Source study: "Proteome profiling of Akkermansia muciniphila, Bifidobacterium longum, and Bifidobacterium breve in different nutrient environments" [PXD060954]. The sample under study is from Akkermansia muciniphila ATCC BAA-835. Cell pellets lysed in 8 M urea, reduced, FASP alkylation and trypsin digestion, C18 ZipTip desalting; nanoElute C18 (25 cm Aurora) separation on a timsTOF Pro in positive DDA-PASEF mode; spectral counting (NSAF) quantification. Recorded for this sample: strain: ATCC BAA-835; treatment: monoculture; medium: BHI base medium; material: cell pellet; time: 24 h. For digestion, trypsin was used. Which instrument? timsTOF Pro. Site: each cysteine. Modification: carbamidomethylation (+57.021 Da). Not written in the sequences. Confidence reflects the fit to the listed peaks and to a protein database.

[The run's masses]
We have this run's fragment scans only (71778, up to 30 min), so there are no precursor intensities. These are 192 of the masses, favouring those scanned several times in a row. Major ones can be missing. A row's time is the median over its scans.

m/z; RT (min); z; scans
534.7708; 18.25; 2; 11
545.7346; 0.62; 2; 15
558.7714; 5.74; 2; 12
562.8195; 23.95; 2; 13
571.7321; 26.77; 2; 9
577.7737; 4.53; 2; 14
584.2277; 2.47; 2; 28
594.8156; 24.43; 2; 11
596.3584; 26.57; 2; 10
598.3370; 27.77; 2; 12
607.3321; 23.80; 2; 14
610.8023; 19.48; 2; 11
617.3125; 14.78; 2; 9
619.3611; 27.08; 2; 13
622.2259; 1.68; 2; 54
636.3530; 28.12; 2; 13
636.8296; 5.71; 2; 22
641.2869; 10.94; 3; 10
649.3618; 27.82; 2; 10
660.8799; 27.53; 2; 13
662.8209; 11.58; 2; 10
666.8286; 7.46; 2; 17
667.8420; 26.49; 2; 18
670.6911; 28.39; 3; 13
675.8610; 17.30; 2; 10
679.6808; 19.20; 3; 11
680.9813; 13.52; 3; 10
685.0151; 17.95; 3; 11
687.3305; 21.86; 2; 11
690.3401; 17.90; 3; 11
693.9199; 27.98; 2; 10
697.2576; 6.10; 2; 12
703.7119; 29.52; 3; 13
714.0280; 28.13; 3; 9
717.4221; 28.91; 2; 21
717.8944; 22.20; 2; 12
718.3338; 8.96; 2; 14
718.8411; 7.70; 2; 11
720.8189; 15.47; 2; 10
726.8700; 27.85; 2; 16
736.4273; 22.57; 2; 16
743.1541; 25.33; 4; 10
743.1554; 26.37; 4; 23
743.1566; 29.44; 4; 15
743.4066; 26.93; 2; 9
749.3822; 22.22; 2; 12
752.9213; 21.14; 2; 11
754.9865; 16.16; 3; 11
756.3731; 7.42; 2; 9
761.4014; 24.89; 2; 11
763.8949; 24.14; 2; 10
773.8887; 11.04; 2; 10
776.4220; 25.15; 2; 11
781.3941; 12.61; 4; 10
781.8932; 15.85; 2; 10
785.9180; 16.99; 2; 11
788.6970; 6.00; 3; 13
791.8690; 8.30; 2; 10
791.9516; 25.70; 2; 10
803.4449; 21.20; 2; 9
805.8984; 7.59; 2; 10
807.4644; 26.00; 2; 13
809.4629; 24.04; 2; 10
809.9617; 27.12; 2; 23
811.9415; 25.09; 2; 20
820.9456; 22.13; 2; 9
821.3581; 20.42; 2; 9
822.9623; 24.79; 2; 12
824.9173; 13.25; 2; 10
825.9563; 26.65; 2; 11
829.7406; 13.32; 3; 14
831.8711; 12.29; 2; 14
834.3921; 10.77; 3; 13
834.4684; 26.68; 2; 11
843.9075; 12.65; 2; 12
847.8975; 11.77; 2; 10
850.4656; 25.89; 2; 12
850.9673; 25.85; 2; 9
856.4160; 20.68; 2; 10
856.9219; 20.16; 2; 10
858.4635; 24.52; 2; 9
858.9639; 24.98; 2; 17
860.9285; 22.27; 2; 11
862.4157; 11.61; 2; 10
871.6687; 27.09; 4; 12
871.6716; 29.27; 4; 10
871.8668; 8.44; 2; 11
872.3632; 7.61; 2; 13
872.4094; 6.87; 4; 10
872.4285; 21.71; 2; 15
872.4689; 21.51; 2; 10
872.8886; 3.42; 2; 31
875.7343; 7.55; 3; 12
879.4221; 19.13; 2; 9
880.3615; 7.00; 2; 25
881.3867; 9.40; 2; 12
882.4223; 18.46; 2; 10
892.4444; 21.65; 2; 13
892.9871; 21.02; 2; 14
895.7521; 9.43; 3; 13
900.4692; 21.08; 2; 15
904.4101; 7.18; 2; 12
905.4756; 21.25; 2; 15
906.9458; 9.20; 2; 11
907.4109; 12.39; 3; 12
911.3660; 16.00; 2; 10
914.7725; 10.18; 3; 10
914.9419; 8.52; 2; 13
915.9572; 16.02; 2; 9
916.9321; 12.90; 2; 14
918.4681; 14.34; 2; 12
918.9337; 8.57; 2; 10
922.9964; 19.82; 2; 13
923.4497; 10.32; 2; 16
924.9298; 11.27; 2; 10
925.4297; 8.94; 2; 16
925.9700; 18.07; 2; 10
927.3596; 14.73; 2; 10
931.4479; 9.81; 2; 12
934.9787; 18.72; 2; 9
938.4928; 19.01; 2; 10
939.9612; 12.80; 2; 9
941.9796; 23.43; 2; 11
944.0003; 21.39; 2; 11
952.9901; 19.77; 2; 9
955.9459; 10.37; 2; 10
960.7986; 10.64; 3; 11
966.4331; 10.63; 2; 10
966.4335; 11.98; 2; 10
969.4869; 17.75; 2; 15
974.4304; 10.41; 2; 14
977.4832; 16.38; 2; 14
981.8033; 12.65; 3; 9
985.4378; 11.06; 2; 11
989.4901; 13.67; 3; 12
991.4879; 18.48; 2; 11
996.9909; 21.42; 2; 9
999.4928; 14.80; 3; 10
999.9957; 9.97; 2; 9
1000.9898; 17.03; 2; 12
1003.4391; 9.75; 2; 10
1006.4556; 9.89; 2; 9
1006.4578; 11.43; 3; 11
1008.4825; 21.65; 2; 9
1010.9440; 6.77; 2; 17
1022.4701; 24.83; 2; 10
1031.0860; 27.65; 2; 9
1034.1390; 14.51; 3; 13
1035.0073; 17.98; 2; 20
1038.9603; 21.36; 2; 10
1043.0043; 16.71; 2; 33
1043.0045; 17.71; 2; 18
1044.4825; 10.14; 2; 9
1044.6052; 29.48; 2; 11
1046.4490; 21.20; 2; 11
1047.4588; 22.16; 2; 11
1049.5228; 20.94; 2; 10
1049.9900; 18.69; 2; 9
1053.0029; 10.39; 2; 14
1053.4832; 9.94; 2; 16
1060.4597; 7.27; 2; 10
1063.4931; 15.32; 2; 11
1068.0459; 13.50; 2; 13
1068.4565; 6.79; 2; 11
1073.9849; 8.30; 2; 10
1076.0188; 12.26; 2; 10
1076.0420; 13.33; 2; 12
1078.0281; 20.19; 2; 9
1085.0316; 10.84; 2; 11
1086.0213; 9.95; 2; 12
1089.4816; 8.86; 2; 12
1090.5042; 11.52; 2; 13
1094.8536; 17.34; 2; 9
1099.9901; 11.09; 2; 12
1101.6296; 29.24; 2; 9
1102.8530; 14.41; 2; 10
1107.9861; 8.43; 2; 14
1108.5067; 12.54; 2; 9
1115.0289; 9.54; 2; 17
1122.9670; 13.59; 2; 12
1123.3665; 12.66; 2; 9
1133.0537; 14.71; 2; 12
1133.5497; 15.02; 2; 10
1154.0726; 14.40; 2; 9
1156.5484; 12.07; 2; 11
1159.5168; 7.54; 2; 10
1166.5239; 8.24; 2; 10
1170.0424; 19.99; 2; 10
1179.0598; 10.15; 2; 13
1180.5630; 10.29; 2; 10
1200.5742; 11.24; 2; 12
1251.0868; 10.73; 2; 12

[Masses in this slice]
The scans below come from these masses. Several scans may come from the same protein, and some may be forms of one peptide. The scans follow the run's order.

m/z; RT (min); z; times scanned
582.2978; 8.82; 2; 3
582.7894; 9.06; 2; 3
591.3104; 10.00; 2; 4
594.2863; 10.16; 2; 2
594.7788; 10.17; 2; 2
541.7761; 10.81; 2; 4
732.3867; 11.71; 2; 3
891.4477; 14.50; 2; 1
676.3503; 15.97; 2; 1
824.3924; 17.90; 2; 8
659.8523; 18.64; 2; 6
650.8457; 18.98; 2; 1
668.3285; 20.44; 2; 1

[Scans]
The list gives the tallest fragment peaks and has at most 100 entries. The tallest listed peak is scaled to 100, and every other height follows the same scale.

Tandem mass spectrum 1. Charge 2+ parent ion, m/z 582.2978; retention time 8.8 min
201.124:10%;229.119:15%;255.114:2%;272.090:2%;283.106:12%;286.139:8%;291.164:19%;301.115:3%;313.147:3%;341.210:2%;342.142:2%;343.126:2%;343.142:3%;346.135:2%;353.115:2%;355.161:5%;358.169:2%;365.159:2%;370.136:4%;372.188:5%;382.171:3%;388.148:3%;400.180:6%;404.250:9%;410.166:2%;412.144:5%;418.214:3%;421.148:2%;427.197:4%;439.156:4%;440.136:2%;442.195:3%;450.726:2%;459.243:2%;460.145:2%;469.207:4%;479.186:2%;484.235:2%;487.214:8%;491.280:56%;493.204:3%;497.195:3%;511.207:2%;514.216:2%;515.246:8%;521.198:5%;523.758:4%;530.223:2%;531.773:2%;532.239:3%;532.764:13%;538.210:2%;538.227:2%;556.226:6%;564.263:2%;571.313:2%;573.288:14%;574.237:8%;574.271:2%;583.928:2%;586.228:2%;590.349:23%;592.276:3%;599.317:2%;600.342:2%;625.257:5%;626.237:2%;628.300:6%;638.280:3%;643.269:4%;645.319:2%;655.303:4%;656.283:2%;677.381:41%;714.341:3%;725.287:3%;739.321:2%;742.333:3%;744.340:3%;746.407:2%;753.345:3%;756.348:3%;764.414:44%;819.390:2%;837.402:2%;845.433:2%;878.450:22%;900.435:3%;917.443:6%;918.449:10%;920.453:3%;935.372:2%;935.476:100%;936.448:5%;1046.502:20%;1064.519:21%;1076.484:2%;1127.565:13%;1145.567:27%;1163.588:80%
Marked peaks: 291.164 = y3, 404.250 = y4, 491.280 = y5, 590.349 = y6, 677.381 = y7, 764.414 = y8, 878.450 = y9, 935.476 = y10, 1064.519 = y11, 532.764 = y11++, 229.119 = b2, 286.139 = b3, 400.180 = b4, 487.214 = b5, 574.237 = b6, 746.407 = y8-H2O, 918.449 = y10-NH3, 459.243 = y10-H2O++, 1046.502 = y11-H2O, 523.758 = y11-H2O++, 382.171 = b4-H2O, 469.207 = b5-H2O, 556.226 = b6-H2O, 655.303 = b7-H2O, 656.283 = b7-NH3, 742.333 = b8-H2O, 201.124 = a2, 372.188 = a4, 573.288 = parent-H2O++, 1163.588 = parent, 301.115 = int EGN, 346.135 = int GNSS, 388.148 = int EGNS
Shortlist:
1. VEGNSSVSISGK | 99%

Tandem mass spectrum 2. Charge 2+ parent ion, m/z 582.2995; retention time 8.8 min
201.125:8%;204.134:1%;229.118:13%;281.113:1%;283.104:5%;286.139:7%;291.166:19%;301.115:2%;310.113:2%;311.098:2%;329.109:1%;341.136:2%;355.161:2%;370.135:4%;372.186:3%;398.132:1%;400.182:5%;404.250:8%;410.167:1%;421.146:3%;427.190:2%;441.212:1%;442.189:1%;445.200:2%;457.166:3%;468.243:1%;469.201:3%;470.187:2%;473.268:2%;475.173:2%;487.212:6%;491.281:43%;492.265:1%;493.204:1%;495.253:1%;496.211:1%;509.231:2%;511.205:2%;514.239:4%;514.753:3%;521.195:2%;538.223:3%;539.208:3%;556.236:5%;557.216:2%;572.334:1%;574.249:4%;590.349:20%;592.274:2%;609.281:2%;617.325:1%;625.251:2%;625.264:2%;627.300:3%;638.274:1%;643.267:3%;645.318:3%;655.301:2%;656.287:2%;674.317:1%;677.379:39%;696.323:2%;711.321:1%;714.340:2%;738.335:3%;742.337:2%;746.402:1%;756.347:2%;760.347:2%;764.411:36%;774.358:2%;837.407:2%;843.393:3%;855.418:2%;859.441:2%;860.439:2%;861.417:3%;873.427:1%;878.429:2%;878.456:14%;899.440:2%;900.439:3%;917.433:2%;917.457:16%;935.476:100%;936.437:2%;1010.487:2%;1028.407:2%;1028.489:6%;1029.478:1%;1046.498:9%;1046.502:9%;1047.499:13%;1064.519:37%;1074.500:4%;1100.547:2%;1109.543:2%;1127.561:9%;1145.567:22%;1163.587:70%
The same precursor as scan 1 and at about the same time. Shared peaks include that scan's y4, y5, y6, y7, y8, y9, y10 and y11.
Marked peaks: 204.134 = y2, 291.166 = y3, 404.250 = y4, 491.281 = y5, 590.349 = y6, 677.379 = y7, 764.411 = y8, 878.456 = y9, 935.476 = y10, 468.243 = y10++, 1064.519 = y11, 229.118 = b2, 286.139 = b3, 400.182 = b4, 487.212 = b5, 574.249 = b6, 760.347 = b8, 873.427 = b9, 473.268 = y5-H2O, 572.334 = y6-H2O, 746.402 = y8-H2O, 860.439 = y9-H2O, 1046.502 = y11-H2O, 1047.499 = y11-NH3, 469.201 = b5-H2O, 470.187 = b5-NH3, 556.236 = b6-H2O, 557.216 = b6-NH3, 655.301 = b7-H2O, 656.287 = b7-NH3, 742.337 = b8-H2O, 855.418 = b9-H2O, 201.125 = a2, 372.186 = a4, 1163.587 = parent, 283.104 = int EGN-H2O, 301.115 = int EGN
Shortlist:
1. VEGNSSVSISGK | 99%

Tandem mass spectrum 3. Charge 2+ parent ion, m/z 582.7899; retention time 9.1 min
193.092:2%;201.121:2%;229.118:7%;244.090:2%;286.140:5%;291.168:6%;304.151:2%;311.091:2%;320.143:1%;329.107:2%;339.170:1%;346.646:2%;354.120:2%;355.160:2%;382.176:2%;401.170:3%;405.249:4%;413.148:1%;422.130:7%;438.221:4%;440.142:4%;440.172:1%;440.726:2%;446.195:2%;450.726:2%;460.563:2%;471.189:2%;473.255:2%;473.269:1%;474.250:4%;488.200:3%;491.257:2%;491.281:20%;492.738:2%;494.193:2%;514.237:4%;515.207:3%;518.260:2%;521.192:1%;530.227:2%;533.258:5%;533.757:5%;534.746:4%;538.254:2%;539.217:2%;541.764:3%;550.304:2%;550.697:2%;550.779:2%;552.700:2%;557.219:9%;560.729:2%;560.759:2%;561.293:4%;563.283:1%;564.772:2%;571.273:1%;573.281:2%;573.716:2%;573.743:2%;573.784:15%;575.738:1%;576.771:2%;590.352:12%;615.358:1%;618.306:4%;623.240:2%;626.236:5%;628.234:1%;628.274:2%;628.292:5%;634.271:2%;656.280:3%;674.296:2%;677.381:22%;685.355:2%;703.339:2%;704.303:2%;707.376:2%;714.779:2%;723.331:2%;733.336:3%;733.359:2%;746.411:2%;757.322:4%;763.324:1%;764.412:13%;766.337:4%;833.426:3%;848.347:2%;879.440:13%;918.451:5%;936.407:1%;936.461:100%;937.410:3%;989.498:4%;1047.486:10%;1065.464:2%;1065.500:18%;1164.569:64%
Relative to scan 2, the neutral mass is about 0.98 Da heavier. Shared peaks include that scan's b2, b3, y3, y5, y6, y7 and y8. Shifted by that mass: that scan's b4 to 401.170, b5 to 488.200, y9 to 879.440, y10 to 936.461, y11 to 1065.500.
Marked peaks: 291.168 = y3, 491.281 = y5, 590.352 = y6, 677.381 = y7, 764.412 = y8, 879.440 = y9, 936.461 = y10, 1065.500 = y11, 533.258 = y11++, 229.118 = b2, 286.140 = b3, 401.170 = b4, 488.200 = b5, 674.296 = b7, 473.269 = y5-H2O, 474.250 = y5-NH3, 746.411 = y8-H2O, 918.451 = y10-H2O, 1047.486 = y11-H2O, 557.219 = b6-H2O, 656.280 = b7-H2O, 201.121 = a2, 573.784 = parent-H2O++, 1164.569 = parent, 533.757 = y11++ isotope
Shortlist:
1. VEGN(deam)SSVSISGK | 99%

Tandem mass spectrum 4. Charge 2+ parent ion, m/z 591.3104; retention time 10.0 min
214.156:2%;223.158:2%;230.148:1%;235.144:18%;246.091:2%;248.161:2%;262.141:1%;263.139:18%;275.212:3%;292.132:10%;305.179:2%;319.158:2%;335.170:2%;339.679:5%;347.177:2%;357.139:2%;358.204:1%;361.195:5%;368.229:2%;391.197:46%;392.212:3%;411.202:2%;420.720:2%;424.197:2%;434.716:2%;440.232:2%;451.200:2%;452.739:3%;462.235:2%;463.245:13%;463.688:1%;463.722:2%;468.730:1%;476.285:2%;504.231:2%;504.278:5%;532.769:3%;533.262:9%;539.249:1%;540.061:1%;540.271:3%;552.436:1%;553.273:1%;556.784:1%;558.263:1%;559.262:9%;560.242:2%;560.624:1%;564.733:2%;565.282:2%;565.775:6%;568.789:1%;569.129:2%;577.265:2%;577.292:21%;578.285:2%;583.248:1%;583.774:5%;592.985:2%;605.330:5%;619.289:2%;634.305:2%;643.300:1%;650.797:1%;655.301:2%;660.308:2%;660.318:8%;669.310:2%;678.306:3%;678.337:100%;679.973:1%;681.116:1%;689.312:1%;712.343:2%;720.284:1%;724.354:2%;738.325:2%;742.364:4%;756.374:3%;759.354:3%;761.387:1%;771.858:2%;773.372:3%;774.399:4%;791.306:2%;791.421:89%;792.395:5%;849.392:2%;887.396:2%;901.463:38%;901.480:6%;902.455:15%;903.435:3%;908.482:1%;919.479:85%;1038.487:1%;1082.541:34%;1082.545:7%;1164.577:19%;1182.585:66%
Marked peaks: 248.161 = y2, 305.179 = y3, 463.245 = y5, 577.292 = y6, 678.337 = y7, 339.679 = y7++, 791.421 = y8, 919.479 = y9, 1082.545 = y10, 263.139 = b2, 391.197 = b3, 504.278 = b4, 605.330 = b5, 230.148 = y2-H2O, 660.318 = y7-H2O, 774.399 = y8-NH3, 901.480 = y9-H2O, 902.455 = y9-NH3, 532.769 = y10-H2O++, 533.262 = y10-NH3++, 235.144 = a2, 476.285 = a4
Shortlist:
1. VYQITNTGGTK | 99%

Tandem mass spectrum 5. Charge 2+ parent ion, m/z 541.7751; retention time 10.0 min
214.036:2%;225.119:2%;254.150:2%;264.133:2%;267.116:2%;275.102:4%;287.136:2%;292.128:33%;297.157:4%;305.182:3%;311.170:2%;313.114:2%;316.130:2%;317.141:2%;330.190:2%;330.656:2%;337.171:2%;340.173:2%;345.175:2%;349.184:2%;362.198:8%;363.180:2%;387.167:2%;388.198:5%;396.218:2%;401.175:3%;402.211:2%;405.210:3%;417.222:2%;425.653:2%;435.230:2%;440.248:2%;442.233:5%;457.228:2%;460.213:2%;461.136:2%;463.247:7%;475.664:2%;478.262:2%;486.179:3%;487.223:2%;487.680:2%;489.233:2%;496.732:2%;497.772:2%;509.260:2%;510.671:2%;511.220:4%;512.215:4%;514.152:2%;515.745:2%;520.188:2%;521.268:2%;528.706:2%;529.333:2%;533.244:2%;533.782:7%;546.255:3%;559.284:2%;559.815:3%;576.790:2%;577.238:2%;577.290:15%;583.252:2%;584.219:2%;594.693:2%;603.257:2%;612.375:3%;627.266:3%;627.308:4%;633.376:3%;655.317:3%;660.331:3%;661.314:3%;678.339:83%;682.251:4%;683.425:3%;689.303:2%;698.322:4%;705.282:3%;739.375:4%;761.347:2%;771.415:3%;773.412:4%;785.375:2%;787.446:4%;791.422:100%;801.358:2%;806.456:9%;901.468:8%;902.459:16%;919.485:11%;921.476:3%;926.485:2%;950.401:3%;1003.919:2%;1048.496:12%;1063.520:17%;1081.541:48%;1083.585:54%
Compared with scan 4, this peptide measures about 99.07 Da lighter. Shared peaks include scan 4's y3, y5, y6, y7, y8 and y9. Moved by the same mass: scan 4's b3 to 292.128 (b2 here), b4 to 405.210 (b3 here).
Marked peaks: 305.182 = y3, 362.198 = y4, 463.247 = y5, 577.290 = y6, 678.339 = y7, 791.422 = y8, 396.218 = y8++, 919.485 = y9, 292.128 = b2, 405.210 = b3, 345.175 = y4-NH3, 559.284 = y6-H2O, 660.331 = y7-H2O, 661.314 = y7-NH3, 773.412 = y8-H2O, 901.468 = y9-H2O, 902.459 = y9-NH3, 275.102 = b2-NH3, 489.233 = b4-NH3, 761.347 = b7-NH3, 264.133 = a2
Shortlist:
1. YQITNTGGTK | 99%

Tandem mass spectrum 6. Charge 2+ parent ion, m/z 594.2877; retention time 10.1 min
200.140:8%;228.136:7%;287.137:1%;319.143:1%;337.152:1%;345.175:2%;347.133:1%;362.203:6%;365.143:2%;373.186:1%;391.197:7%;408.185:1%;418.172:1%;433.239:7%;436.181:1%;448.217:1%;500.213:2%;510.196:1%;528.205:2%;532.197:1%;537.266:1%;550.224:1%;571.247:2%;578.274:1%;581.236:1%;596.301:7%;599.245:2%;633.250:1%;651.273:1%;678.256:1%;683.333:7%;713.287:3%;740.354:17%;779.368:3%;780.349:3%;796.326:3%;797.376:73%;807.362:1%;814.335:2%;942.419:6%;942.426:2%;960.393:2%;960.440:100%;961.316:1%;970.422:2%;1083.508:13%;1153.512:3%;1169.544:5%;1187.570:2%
Marked peaks: 362.203 = y3, 433.239 = y4, 596.301 = y5, 683.333 = y6, 740.354 = y7, 797.376 = y8, 960.440 = y9, 537.266 = y10++, 228.136 = b2, 391.197 = b3, 448.217 = b4, 345.175 = y3-NH3, 779.368 = y8-H2O, 780.349 = y8-NH3, 942.426 = y9-H2O, 373.186 = b3-H2O, 200.140 = a2, 1187.570 = parent, 365.143 = int YGGS, 436.181 = int SYAN
Shortlist:
1. NIYGGSYANTK | 99%

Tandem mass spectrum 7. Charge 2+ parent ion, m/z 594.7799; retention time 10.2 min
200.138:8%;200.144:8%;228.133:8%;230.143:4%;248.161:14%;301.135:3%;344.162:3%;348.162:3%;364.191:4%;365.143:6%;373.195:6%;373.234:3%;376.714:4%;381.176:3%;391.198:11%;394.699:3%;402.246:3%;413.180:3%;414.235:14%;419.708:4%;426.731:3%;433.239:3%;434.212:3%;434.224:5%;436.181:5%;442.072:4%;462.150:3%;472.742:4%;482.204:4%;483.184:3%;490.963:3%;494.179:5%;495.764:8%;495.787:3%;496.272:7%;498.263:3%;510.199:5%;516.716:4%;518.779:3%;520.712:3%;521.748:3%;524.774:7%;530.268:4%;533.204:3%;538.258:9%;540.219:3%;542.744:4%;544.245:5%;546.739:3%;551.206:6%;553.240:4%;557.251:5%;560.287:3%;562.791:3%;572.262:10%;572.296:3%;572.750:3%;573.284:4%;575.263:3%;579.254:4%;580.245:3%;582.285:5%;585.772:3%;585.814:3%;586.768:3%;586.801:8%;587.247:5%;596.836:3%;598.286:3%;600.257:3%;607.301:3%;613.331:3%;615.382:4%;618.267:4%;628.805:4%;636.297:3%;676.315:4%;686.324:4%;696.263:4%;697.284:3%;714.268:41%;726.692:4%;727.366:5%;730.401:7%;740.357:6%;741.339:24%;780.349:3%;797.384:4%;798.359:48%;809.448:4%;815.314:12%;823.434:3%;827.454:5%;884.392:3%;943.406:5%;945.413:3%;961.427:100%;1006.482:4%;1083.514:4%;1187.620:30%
Compared with scan 6, the neutral mass is about 0.98 Da heavier. Shared peaks include scan 6's b2 and b3. Shifted by that mass: that scan's y4 to 434.224, y7 to 741.339, y8 to 798.359, y9 to 961.427.
Marked peaks: 248.161 = y2, 434.224 = y4, 741.339 = y7, 798.359 = y8, 961.427 = y9, 228.133 = b2, 391.198 = b3, 780.349 = y8-H2O, 943.406 = y9-H2O, 200.138 = a2, 585.772 = parent-H2O++, 365.143 = int YGGS
Shortlist:
1. NIYGGSYAN(deam)TK | 98%

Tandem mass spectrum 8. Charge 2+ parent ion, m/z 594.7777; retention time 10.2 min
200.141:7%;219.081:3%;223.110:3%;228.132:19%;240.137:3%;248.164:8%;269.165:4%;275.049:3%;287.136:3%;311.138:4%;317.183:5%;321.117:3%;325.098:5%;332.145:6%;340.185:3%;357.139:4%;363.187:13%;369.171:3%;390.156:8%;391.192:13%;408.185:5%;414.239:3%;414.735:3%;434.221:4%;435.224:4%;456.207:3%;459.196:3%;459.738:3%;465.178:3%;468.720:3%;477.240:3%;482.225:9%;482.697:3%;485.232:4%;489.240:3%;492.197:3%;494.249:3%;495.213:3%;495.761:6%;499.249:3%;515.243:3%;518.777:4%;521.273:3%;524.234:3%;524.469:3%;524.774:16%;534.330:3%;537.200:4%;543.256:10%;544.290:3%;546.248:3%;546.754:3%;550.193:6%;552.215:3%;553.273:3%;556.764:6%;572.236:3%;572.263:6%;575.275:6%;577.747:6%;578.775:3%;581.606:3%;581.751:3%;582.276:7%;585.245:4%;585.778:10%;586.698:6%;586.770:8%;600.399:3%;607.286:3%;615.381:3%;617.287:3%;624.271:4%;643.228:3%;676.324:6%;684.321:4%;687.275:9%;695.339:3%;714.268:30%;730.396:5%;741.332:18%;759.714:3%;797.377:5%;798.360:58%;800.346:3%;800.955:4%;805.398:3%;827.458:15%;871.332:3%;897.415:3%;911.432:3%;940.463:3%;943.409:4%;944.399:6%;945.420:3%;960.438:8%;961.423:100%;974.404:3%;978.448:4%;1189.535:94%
The same precursor as scan 7 and at about the same time. Recurring here: scan 7's b2, b3, y2, y4, y7, y8 and y9.
Marked peaks: 248.164 = y2, 363.187 = y3, 434.221 = y4, 684.321 = y6, 741.332 = y7, 798.360 = y8, 961.423 = y9, 228.132 = b2, 391.192 = b3, 943.409 = y9-H2O, 944.399 = y9-NH3, 200.141 = a2, 585.778 = parent-H2O++
Shortlist:
1. NIYGGSYAN(deam)TK | 99%

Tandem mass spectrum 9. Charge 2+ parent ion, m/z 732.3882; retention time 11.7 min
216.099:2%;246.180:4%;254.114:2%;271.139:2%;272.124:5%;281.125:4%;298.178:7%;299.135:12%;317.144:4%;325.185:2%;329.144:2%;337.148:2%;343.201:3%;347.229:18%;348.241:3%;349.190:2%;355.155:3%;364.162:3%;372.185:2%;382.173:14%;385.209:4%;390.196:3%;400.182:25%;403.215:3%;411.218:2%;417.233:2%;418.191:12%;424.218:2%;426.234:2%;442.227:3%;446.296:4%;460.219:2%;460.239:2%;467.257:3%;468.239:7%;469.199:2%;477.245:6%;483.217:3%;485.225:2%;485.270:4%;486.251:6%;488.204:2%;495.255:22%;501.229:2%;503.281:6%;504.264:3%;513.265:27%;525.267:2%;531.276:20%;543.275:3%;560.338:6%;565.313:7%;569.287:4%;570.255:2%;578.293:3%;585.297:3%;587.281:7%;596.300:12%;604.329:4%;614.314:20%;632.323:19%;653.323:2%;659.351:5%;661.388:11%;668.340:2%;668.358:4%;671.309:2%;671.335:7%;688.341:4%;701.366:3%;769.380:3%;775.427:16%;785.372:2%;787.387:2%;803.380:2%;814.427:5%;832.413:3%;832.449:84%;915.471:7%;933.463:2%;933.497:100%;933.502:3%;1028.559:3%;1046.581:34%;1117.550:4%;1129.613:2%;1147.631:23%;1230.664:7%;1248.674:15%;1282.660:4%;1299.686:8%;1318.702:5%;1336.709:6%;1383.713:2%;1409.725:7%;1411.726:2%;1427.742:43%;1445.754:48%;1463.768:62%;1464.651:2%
Marked peaks: 246.180 = y2, 347.229 = y3, 446.296 = y4, 560.338 = y5, 661.388 = y6, 775.427 = y7, 832.449 = y8, 933.502 = y9, 467.257 = y9++, 1046.581 = y10, 1147.631 = y11, 1248.674 = y12, 668.358 = y13++, 216.099 = b3, 317.144 = b4, 418.191 = b5, 531.276 = b6, 632.323 = b7, 803.380 = b9, 1117.550 = b12, 814.427 = y8-H2O, 1028.559 = y10-H2O, 1129.613 = y11-H2O, 565.313 = y11-H2O++, 1230.664 = y12-H2O, 659.351 = y13-H2O++, 299.135 = b4-H2O, 400.182 = b5-H2O, 513.265 = b6-H2O, 614.314 = b7-H2O, 671.335 = b8-H2O, 785.372 = b9-H2O, 390.196 = a5, 503.281 = a6, 604.329 = a7, 1463.768 = parent, 403.215 = int STTL, 417.233 = int TTLT
Shortlist:
1. GASTTLTGNTNVTVK | 99%

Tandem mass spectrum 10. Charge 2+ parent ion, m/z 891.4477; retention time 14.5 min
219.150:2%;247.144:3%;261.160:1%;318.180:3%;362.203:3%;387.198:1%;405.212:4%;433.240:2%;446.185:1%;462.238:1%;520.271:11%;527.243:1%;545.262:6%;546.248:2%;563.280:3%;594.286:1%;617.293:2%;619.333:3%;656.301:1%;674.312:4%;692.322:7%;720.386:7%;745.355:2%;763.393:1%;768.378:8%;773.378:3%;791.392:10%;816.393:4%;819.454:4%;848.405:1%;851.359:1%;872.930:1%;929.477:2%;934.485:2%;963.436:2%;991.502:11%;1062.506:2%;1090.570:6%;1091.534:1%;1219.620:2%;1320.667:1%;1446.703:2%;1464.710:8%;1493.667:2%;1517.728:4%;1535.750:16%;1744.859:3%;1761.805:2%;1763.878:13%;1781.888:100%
Marked peaks: 362.203 = y3, 433.240 = y4, 520.271 = y5, 619.333 = y6, 720.386 = y7, 819.454 = y8, 934.485 = y9, 991.502 = y10, 1090.570 = y11, 1219.620 = y12, 1320.667 = y13, 1464.710 = y15, 1535.750 = y16, 768.378 = y16++, 247.144 = b2, 318.180 = b3, 405.212 = b4, 462.238 = b5, 563.280 = b6, 692.322 = b7, 791.392 = b8, 848.405 = b9, 963.436 = b10, 1062.506 = b11, 1446.703 = y15-H2O, 1517.728 = y16-H2O, 387.198 = b4-H2O, 674.312 = b7-H2O, 773.378 = b8-H2O, 219.150 = a2, 763.393 = a8, 1781.888 = parent
Shortlist:
1. FVASGTEVGDVTVSATNK | 99%
Probably co-isolated: TAIAM(ox)DTMIAQAEQNR [z=2] - 745.355 = y6, 816.393 = y7, 851.359 = b8, 929.477 = y8

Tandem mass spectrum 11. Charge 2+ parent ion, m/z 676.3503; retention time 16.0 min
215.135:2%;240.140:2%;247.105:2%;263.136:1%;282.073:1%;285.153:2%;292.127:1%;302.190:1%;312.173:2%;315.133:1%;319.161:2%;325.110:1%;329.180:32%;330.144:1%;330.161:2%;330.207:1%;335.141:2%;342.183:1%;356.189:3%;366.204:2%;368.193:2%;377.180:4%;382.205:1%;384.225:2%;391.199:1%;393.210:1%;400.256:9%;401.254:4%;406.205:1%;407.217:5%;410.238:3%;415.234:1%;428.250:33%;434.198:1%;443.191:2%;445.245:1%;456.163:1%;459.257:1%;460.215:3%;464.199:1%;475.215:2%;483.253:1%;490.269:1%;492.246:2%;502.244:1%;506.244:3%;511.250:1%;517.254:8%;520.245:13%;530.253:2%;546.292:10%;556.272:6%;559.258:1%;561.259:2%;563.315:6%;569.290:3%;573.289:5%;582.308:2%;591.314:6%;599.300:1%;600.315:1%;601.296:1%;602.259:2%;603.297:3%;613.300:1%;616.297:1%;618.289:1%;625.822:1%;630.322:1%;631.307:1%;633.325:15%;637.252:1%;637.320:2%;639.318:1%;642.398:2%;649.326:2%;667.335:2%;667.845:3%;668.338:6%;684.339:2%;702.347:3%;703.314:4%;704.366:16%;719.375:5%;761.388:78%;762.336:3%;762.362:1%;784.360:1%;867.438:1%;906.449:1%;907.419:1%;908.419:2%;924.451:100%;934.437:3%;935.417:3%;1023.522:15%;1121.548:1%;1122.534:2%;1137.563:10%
Marked peaks: 406.205 = y4, 520.245 = y5, 633.325 = y6, 704.366 = y7, 761.388 = y8, 924.451 = y9, 1023.522 = y10, 1137.563 = y11, 569.290 = y11++, 625.822 = y12++, 329.180 = b3, 428.250 = b4, 591.314 = b5, 719.375 = b7, 502.244 = y5-H2O, 616.297 = y6-NH3, 906.449 = y9-H2O, 907.419 = y9-NH3, 410.238 = b4-H2O, 630.322 = b6-H2O, 631.307 = b6-NH3, 702.347 = b7-NH3, 400.256 = a4, 563.315 = a5, 667.335 = parent-H2O++, 667.845 = parent-NH3++, 263.136 = int VY, 292.127 = int YGA, 356.189 = int GALN, 377.180 = int NVY, 391.199 = int VYGA, 490.269 = int LNVY
Shortlist:
1. TLNVYGALNSSGR | 99%

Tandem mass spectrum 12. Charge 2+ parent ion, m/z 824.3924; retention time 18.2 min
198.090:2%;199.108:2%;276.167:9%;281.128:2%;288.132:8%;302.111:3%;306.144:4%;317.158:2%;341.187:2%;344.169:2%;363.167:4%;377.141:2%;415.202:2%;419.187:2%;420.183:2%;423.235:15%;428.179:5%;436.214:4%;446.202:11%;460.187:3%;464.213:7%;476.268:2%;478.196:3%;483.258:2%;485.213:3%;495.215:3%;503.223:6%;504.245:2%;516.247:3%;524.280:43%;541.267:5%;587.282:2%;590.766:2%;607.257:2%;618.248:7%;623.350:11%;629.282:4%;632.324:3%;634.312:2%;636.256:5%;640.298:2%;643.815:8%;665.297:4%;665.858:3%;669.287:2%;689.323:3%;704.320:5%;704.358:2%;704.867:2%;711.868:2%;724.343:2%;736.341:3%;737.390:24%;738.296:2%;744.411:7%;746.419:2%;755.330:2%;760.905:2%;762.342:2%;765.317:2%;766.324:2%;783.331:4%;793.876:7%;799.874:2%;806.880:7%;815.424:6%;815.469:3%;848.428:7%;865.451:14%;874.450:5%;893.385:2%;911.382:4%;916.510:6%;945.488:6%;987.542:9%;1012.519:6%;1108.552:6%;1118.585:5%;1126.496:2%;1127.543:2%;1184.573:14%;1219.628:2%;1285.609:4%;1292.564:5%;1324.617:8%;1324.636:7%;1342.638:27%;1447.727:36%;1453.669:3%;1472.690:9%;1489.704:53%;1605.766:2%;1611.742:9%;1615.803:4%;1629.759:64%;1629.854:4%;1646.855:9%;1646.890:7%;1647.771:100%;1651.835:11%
Marked peaks: 276.167 = y2, 423.235 = y3, 524.280 = y4, 623.350 = y5, 737.390 = y6, 865.451 = y7, 1012.519 = y8, 1127.543 = y9, 1184.573 = y10, 1285.609 = y11, 1342.638 = y12, 1489.704 = y13, 306.144 = b3, 363.167 = b4, 464.213 = b5, 636.256 = b7, 783.331 = b8, 911.382 = b9, 848.428 = y7-NH3, 634.312 = y11-H2O++, 1324.636 = y12-H2O, 1472.690 = y13-NH3, 736.341 = y13-H2O++, 288.132 = b3-H2O, 446.202 = b5-H2O, 503.223 = b6-H2O, 618.248 = b7-H2O, 765.317 = b8-H2O, 893.385 = b9-H2O, 755.330 = a8, 1647.771 = parent
Shortlist:
1. GTFGTGDFQNVTFTR | 99%
Probably co-isolated: SNPELYAEIEEQVK [z=2] - 428.179 = b4, 632.324 = y5, 704.320 = b6, 874.450 = y7, 945.488 = y8, 1108.552 = y9, 1447.727 = y12

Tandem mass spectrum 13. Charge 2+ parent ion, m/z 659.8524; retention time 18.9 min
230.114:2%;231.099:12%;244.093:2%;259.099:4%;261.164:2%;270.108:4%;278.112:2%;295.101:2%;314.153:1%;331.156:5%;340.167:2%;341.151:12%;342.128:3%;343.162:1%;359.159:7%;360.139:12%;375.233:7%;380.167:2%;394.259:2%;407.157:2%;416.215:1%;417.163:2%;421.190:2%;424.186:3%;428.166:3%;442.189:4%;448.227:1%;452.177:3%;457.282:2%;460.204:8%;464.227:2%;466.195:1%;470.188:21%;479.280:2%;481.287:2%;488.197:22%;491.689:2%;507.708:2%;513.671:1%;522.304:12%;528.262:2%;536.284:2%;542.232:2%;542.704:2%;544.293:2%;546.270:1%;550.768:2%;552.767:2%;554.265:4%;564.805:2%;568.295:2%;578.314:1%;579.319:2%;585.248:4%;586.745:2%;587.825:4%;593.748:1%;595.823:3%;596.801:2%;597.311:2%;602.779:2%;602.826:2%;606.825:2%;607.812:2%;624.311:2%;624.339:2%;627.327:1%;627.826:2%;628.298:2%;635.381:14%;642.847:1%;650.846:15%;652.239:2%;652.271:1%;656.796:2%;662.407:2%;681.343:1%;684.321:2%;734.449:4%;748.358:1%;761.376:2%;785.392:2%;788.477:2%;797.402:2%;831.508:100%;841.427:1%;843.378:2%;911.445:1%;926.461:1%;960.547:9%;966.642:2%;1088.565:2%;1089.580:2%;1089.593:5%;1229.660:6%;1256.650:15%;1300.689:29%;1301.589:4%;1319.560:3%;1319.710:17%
Marked peaks: 375.233 = y3, 522.304 = y4, 635.381 = y5, 734.449 = y6, 831.508 = y7, 960.547 = y8, 1089.593 = y9, 595.823 = y10++, 624.339 = y11++, 230.114 = b3, 359.159 = b4, 488.197 = b5, 585.248 = b6, 684.321 = b7, 797.402 = b8, 1229.660 = y11-H2O, 341.151 = b4-H2O, 470.188 = b5-H2O, 926.461 = b9-H2O, 460.204 = a5, 650.846 = parent-H2O++, 231.099 = int TE, 342.128 = int TEE-H2O, 360.139 = int TEE, 417.163 = int GTEE, 457.282 = int PVLF
Shortlist:
1. AGTEEPVLFTVR | 99%

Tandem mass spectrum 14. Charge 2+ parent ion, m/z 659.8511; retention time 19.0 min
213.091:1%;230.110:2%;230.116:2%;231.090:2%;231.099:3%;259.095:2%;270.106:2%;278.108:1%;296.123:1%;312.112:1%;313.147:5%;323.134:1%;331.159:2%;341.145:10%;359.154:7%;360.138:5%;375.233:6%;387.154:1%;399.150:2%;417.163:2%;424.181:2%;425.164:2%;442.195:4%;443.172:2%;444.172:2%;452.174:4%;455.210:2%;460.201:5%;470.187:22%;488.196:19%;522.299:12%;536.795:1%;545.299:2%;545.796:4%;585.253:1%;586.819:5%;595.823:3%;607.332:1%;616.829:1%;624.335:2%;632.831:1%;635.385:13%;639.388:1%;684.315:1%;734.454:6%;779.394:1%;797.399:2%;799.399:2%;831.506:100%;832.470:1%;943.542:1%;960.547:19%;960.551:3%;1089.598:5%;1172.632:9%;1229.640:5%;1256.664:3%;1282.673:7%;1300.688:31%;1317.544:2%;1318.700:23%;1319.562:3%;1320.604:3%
The same precursor as scan 13 and at about the same time. Recurring here: that scan's y4, y5, y6, y7, y8, y9, y10++ and y11++.
Marked peaks: 375.233 = y3, 522.299 = y4, 635.385 = y5, 734.454 = y6, 831.506 = y7, 960.551 = y8, 1089.598 = y9, 545.299 = y9++, 595.823 = y10++, 624.335 = y11++, 230.116 = b3, 359.154 = b4, 488.196 = b5, 585.253 = b6, 684.315 = b7, 797.399 = b8, 536.795 = y9-NH3++, 1172.632 = y10-H2O, 586.819 = y10-H2O++, 1229.640 = y11-H2O, 341.145 = b4-H2O, 470.187 = b5-H2O, 779.394 = b8-H2O, 331.159 = a4, 460.201 = a5, 1318.700 = parent, 231.099 = int TE, 360.138 = int TEE, 417.163 = int GTEE, 455.210 = int EEPV
Shortlist:
1. AGTEEPVLFTVR | 99%

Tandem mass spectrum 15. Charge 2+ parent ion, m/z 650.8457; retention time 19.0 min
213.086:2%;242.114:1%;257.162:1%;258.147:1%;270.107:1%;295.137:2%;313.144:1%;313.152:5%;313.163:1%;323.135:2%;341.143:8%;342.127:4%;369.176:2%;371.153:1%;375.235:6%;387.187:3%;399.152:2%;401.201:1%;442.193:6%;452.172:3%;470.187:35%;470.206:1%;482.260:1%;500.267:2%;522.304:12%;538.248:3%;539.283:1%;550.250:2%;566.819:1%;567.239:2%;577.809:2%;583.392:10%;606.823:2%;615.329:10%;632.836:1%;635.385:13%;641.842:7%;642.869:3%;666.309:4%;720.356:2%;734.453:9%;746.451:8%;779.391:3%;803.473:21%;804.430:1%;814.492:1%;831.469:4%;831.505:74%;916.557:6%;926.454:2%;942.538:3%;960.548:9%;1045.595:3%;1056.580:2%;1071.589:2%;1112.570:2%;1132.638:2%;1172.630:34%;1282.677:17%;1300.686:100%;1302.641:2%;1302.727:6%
Relative to scan 14, this peptide measures about 18.01 Da lighter. Recurring here: scan 14's y3, y4, y5, y6, y7 and y8. Moved by the same mass: that scan's b4 to 341.143, b5 to 470.187, b6 to 567.239, b7 to 666.309, b8 to 779.391.
Marked peaks: 375.235 = y3, 522.304 = y4, 635.385 = y5, 734.453 = y6, 831.505 = y7, 960.548 = y8, 1071.589 = y9, 1172.630 = y10, 615.329 = y11++, 341.143 = b4, 470.187 = b5, 567.239 = b6, 666.309 = b7, 779.391 = b8, 926.454 = b9, 257.162 = y2-NH3, 942.538 = y8-H2O, 577.809 = y10-H2O++, 323.135 = b4-H2O, 452.172 = b5-H2O, 313.152 = a4, 442.193 = a5, 641.842 = parent-H2O++, 1300.686 = parent, 213.086 = int TE(-h2o), 270.107 = int GTE(-h2o), 342.127 = int TE(-h2o)E, 399.152 = int GTE(-h2o)E
Shortlist:
1. AGTE(-h2o)EPVLFTVR | 55%
2. AGT(-h2o)EEPVLFTVR | 35%

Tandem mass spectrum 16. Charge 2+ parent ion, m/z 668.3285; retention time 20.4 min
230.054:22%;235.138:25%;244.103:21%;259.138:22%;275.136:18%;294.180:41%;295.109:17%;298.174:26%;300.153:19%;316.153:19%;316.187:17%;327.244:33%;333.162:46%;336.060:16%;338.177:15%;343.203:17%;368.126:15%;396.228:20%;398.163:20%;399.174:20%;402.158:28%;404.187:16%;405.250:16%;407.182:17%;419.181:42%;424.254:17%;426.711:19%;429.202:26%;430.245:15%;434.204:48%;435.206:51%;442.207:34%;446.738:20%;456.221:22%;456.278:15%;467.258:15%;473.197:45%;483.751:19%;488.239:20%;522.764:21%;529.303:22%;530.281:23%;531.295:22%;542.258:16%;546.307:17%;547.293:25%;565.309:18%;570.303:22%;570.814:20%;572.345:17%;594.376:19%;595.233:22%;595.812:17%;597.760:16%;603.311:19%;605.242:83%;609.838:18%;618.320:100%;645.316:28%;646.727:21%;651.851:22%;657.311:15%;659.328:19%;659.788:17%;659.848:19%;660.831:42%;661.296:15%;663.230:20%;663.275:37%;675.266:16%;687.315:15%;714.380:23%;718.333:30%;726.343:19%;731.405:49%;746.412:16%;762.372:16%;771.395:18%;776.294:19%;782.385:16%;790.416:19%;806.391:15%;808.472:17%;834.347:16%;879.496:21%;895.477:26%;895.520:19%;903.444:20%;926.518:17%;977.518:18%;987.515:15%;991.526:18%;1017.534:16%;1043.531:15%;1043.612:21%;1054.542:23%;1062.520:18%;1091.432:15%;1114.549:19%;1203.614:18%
Marked peaks: 275.136 = y3, 419.181 = y5, 605.242 = y7, 718.333 = y8, 333.162 = b3, 434.204 = b4, 547.293 = b5, 618.320 = b6, 731.405 = b7, 1203.614 = b13, 402.158 = y5-NH3, 714.380 = b7-NH3, 771.395 = b8-NH3, 1043.531 = b11-H2O, 1114.549 = b12-H2O, 659.328 = parent-H2O++, 300.153 = int LGE
Shortlist:
1. NAFTLALGEGSAAN | 99%

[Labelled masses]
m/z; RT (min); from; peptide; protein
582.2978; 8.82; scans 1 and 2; VEGNSSVSISGK; Outer membrane autotransporter barrel domain protein (B2UMI4)
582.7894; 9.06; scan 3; VEGN(deam)SSVSISGK; Outer membrane autotransporter barrel domain protein (B2UMI4)
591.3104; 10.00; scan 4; VYQITNTGGTK; Outer membrane autotransporter barrel domain protein (B2UMI4)
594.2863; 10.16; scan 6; NIYGGSYANTK; Outer membrane autotransporter barrel domain protein (B2UMI4)
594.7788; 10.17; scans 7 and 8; NIYGGSYAN(deam)TK; Outer membrane autotransporter barrel domain protein (B2UMI4)
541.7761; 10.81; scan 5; YQITNTGGTK; Outer membrane autotransporter barrel domain protein (B2UMI4)
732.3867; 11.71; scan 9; GASTTLTGNTNVTVK; Outer membrane autotransporter barrel domain protein (B2UMI4)
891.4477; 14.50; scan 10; FVASGTEVGDVTVSATNK; Outer membrane autotransporter barrel domain protein (B2UMI4)
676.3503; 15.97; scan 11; TLNVYGALNSSGR; Outer membrane autotransporter barrel domain protein (B2UMI4)
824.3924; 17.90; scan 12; GTFGTGDFQNVTFTR; Outer membrane autotransporter barrel domain protein (B2UMI4)
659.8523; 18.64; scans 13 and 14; AGTEEPVLFTVR; Outer membrane autotransporter barrel domain protein (B2UMI4)
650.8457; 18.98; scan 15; AGTE(-h2o)EPVLFTVR (site uncertain); Outer membrane autotransporter barrel domain protein (B2UMI4)
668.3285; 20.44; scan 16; NAFTLALGEGSAAN; Outer membrane autotransporter barrel domain protein (B2UMI4)

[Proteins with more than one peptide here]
- Scans 1, 2, 3, 4, 5, 6, 7, 8, 9, 10, 11, 12, 13, 14, 15 and 16: 10 peptides of Outer membrane autotransporter barrel domain protein (Amuc_1722, B2UMI4). These scans cover residues 98-115, 155-166, 196-208, 388-401, 418-428, 505-519, 618-628, 638-649 and 783-797 of its 1842 residues.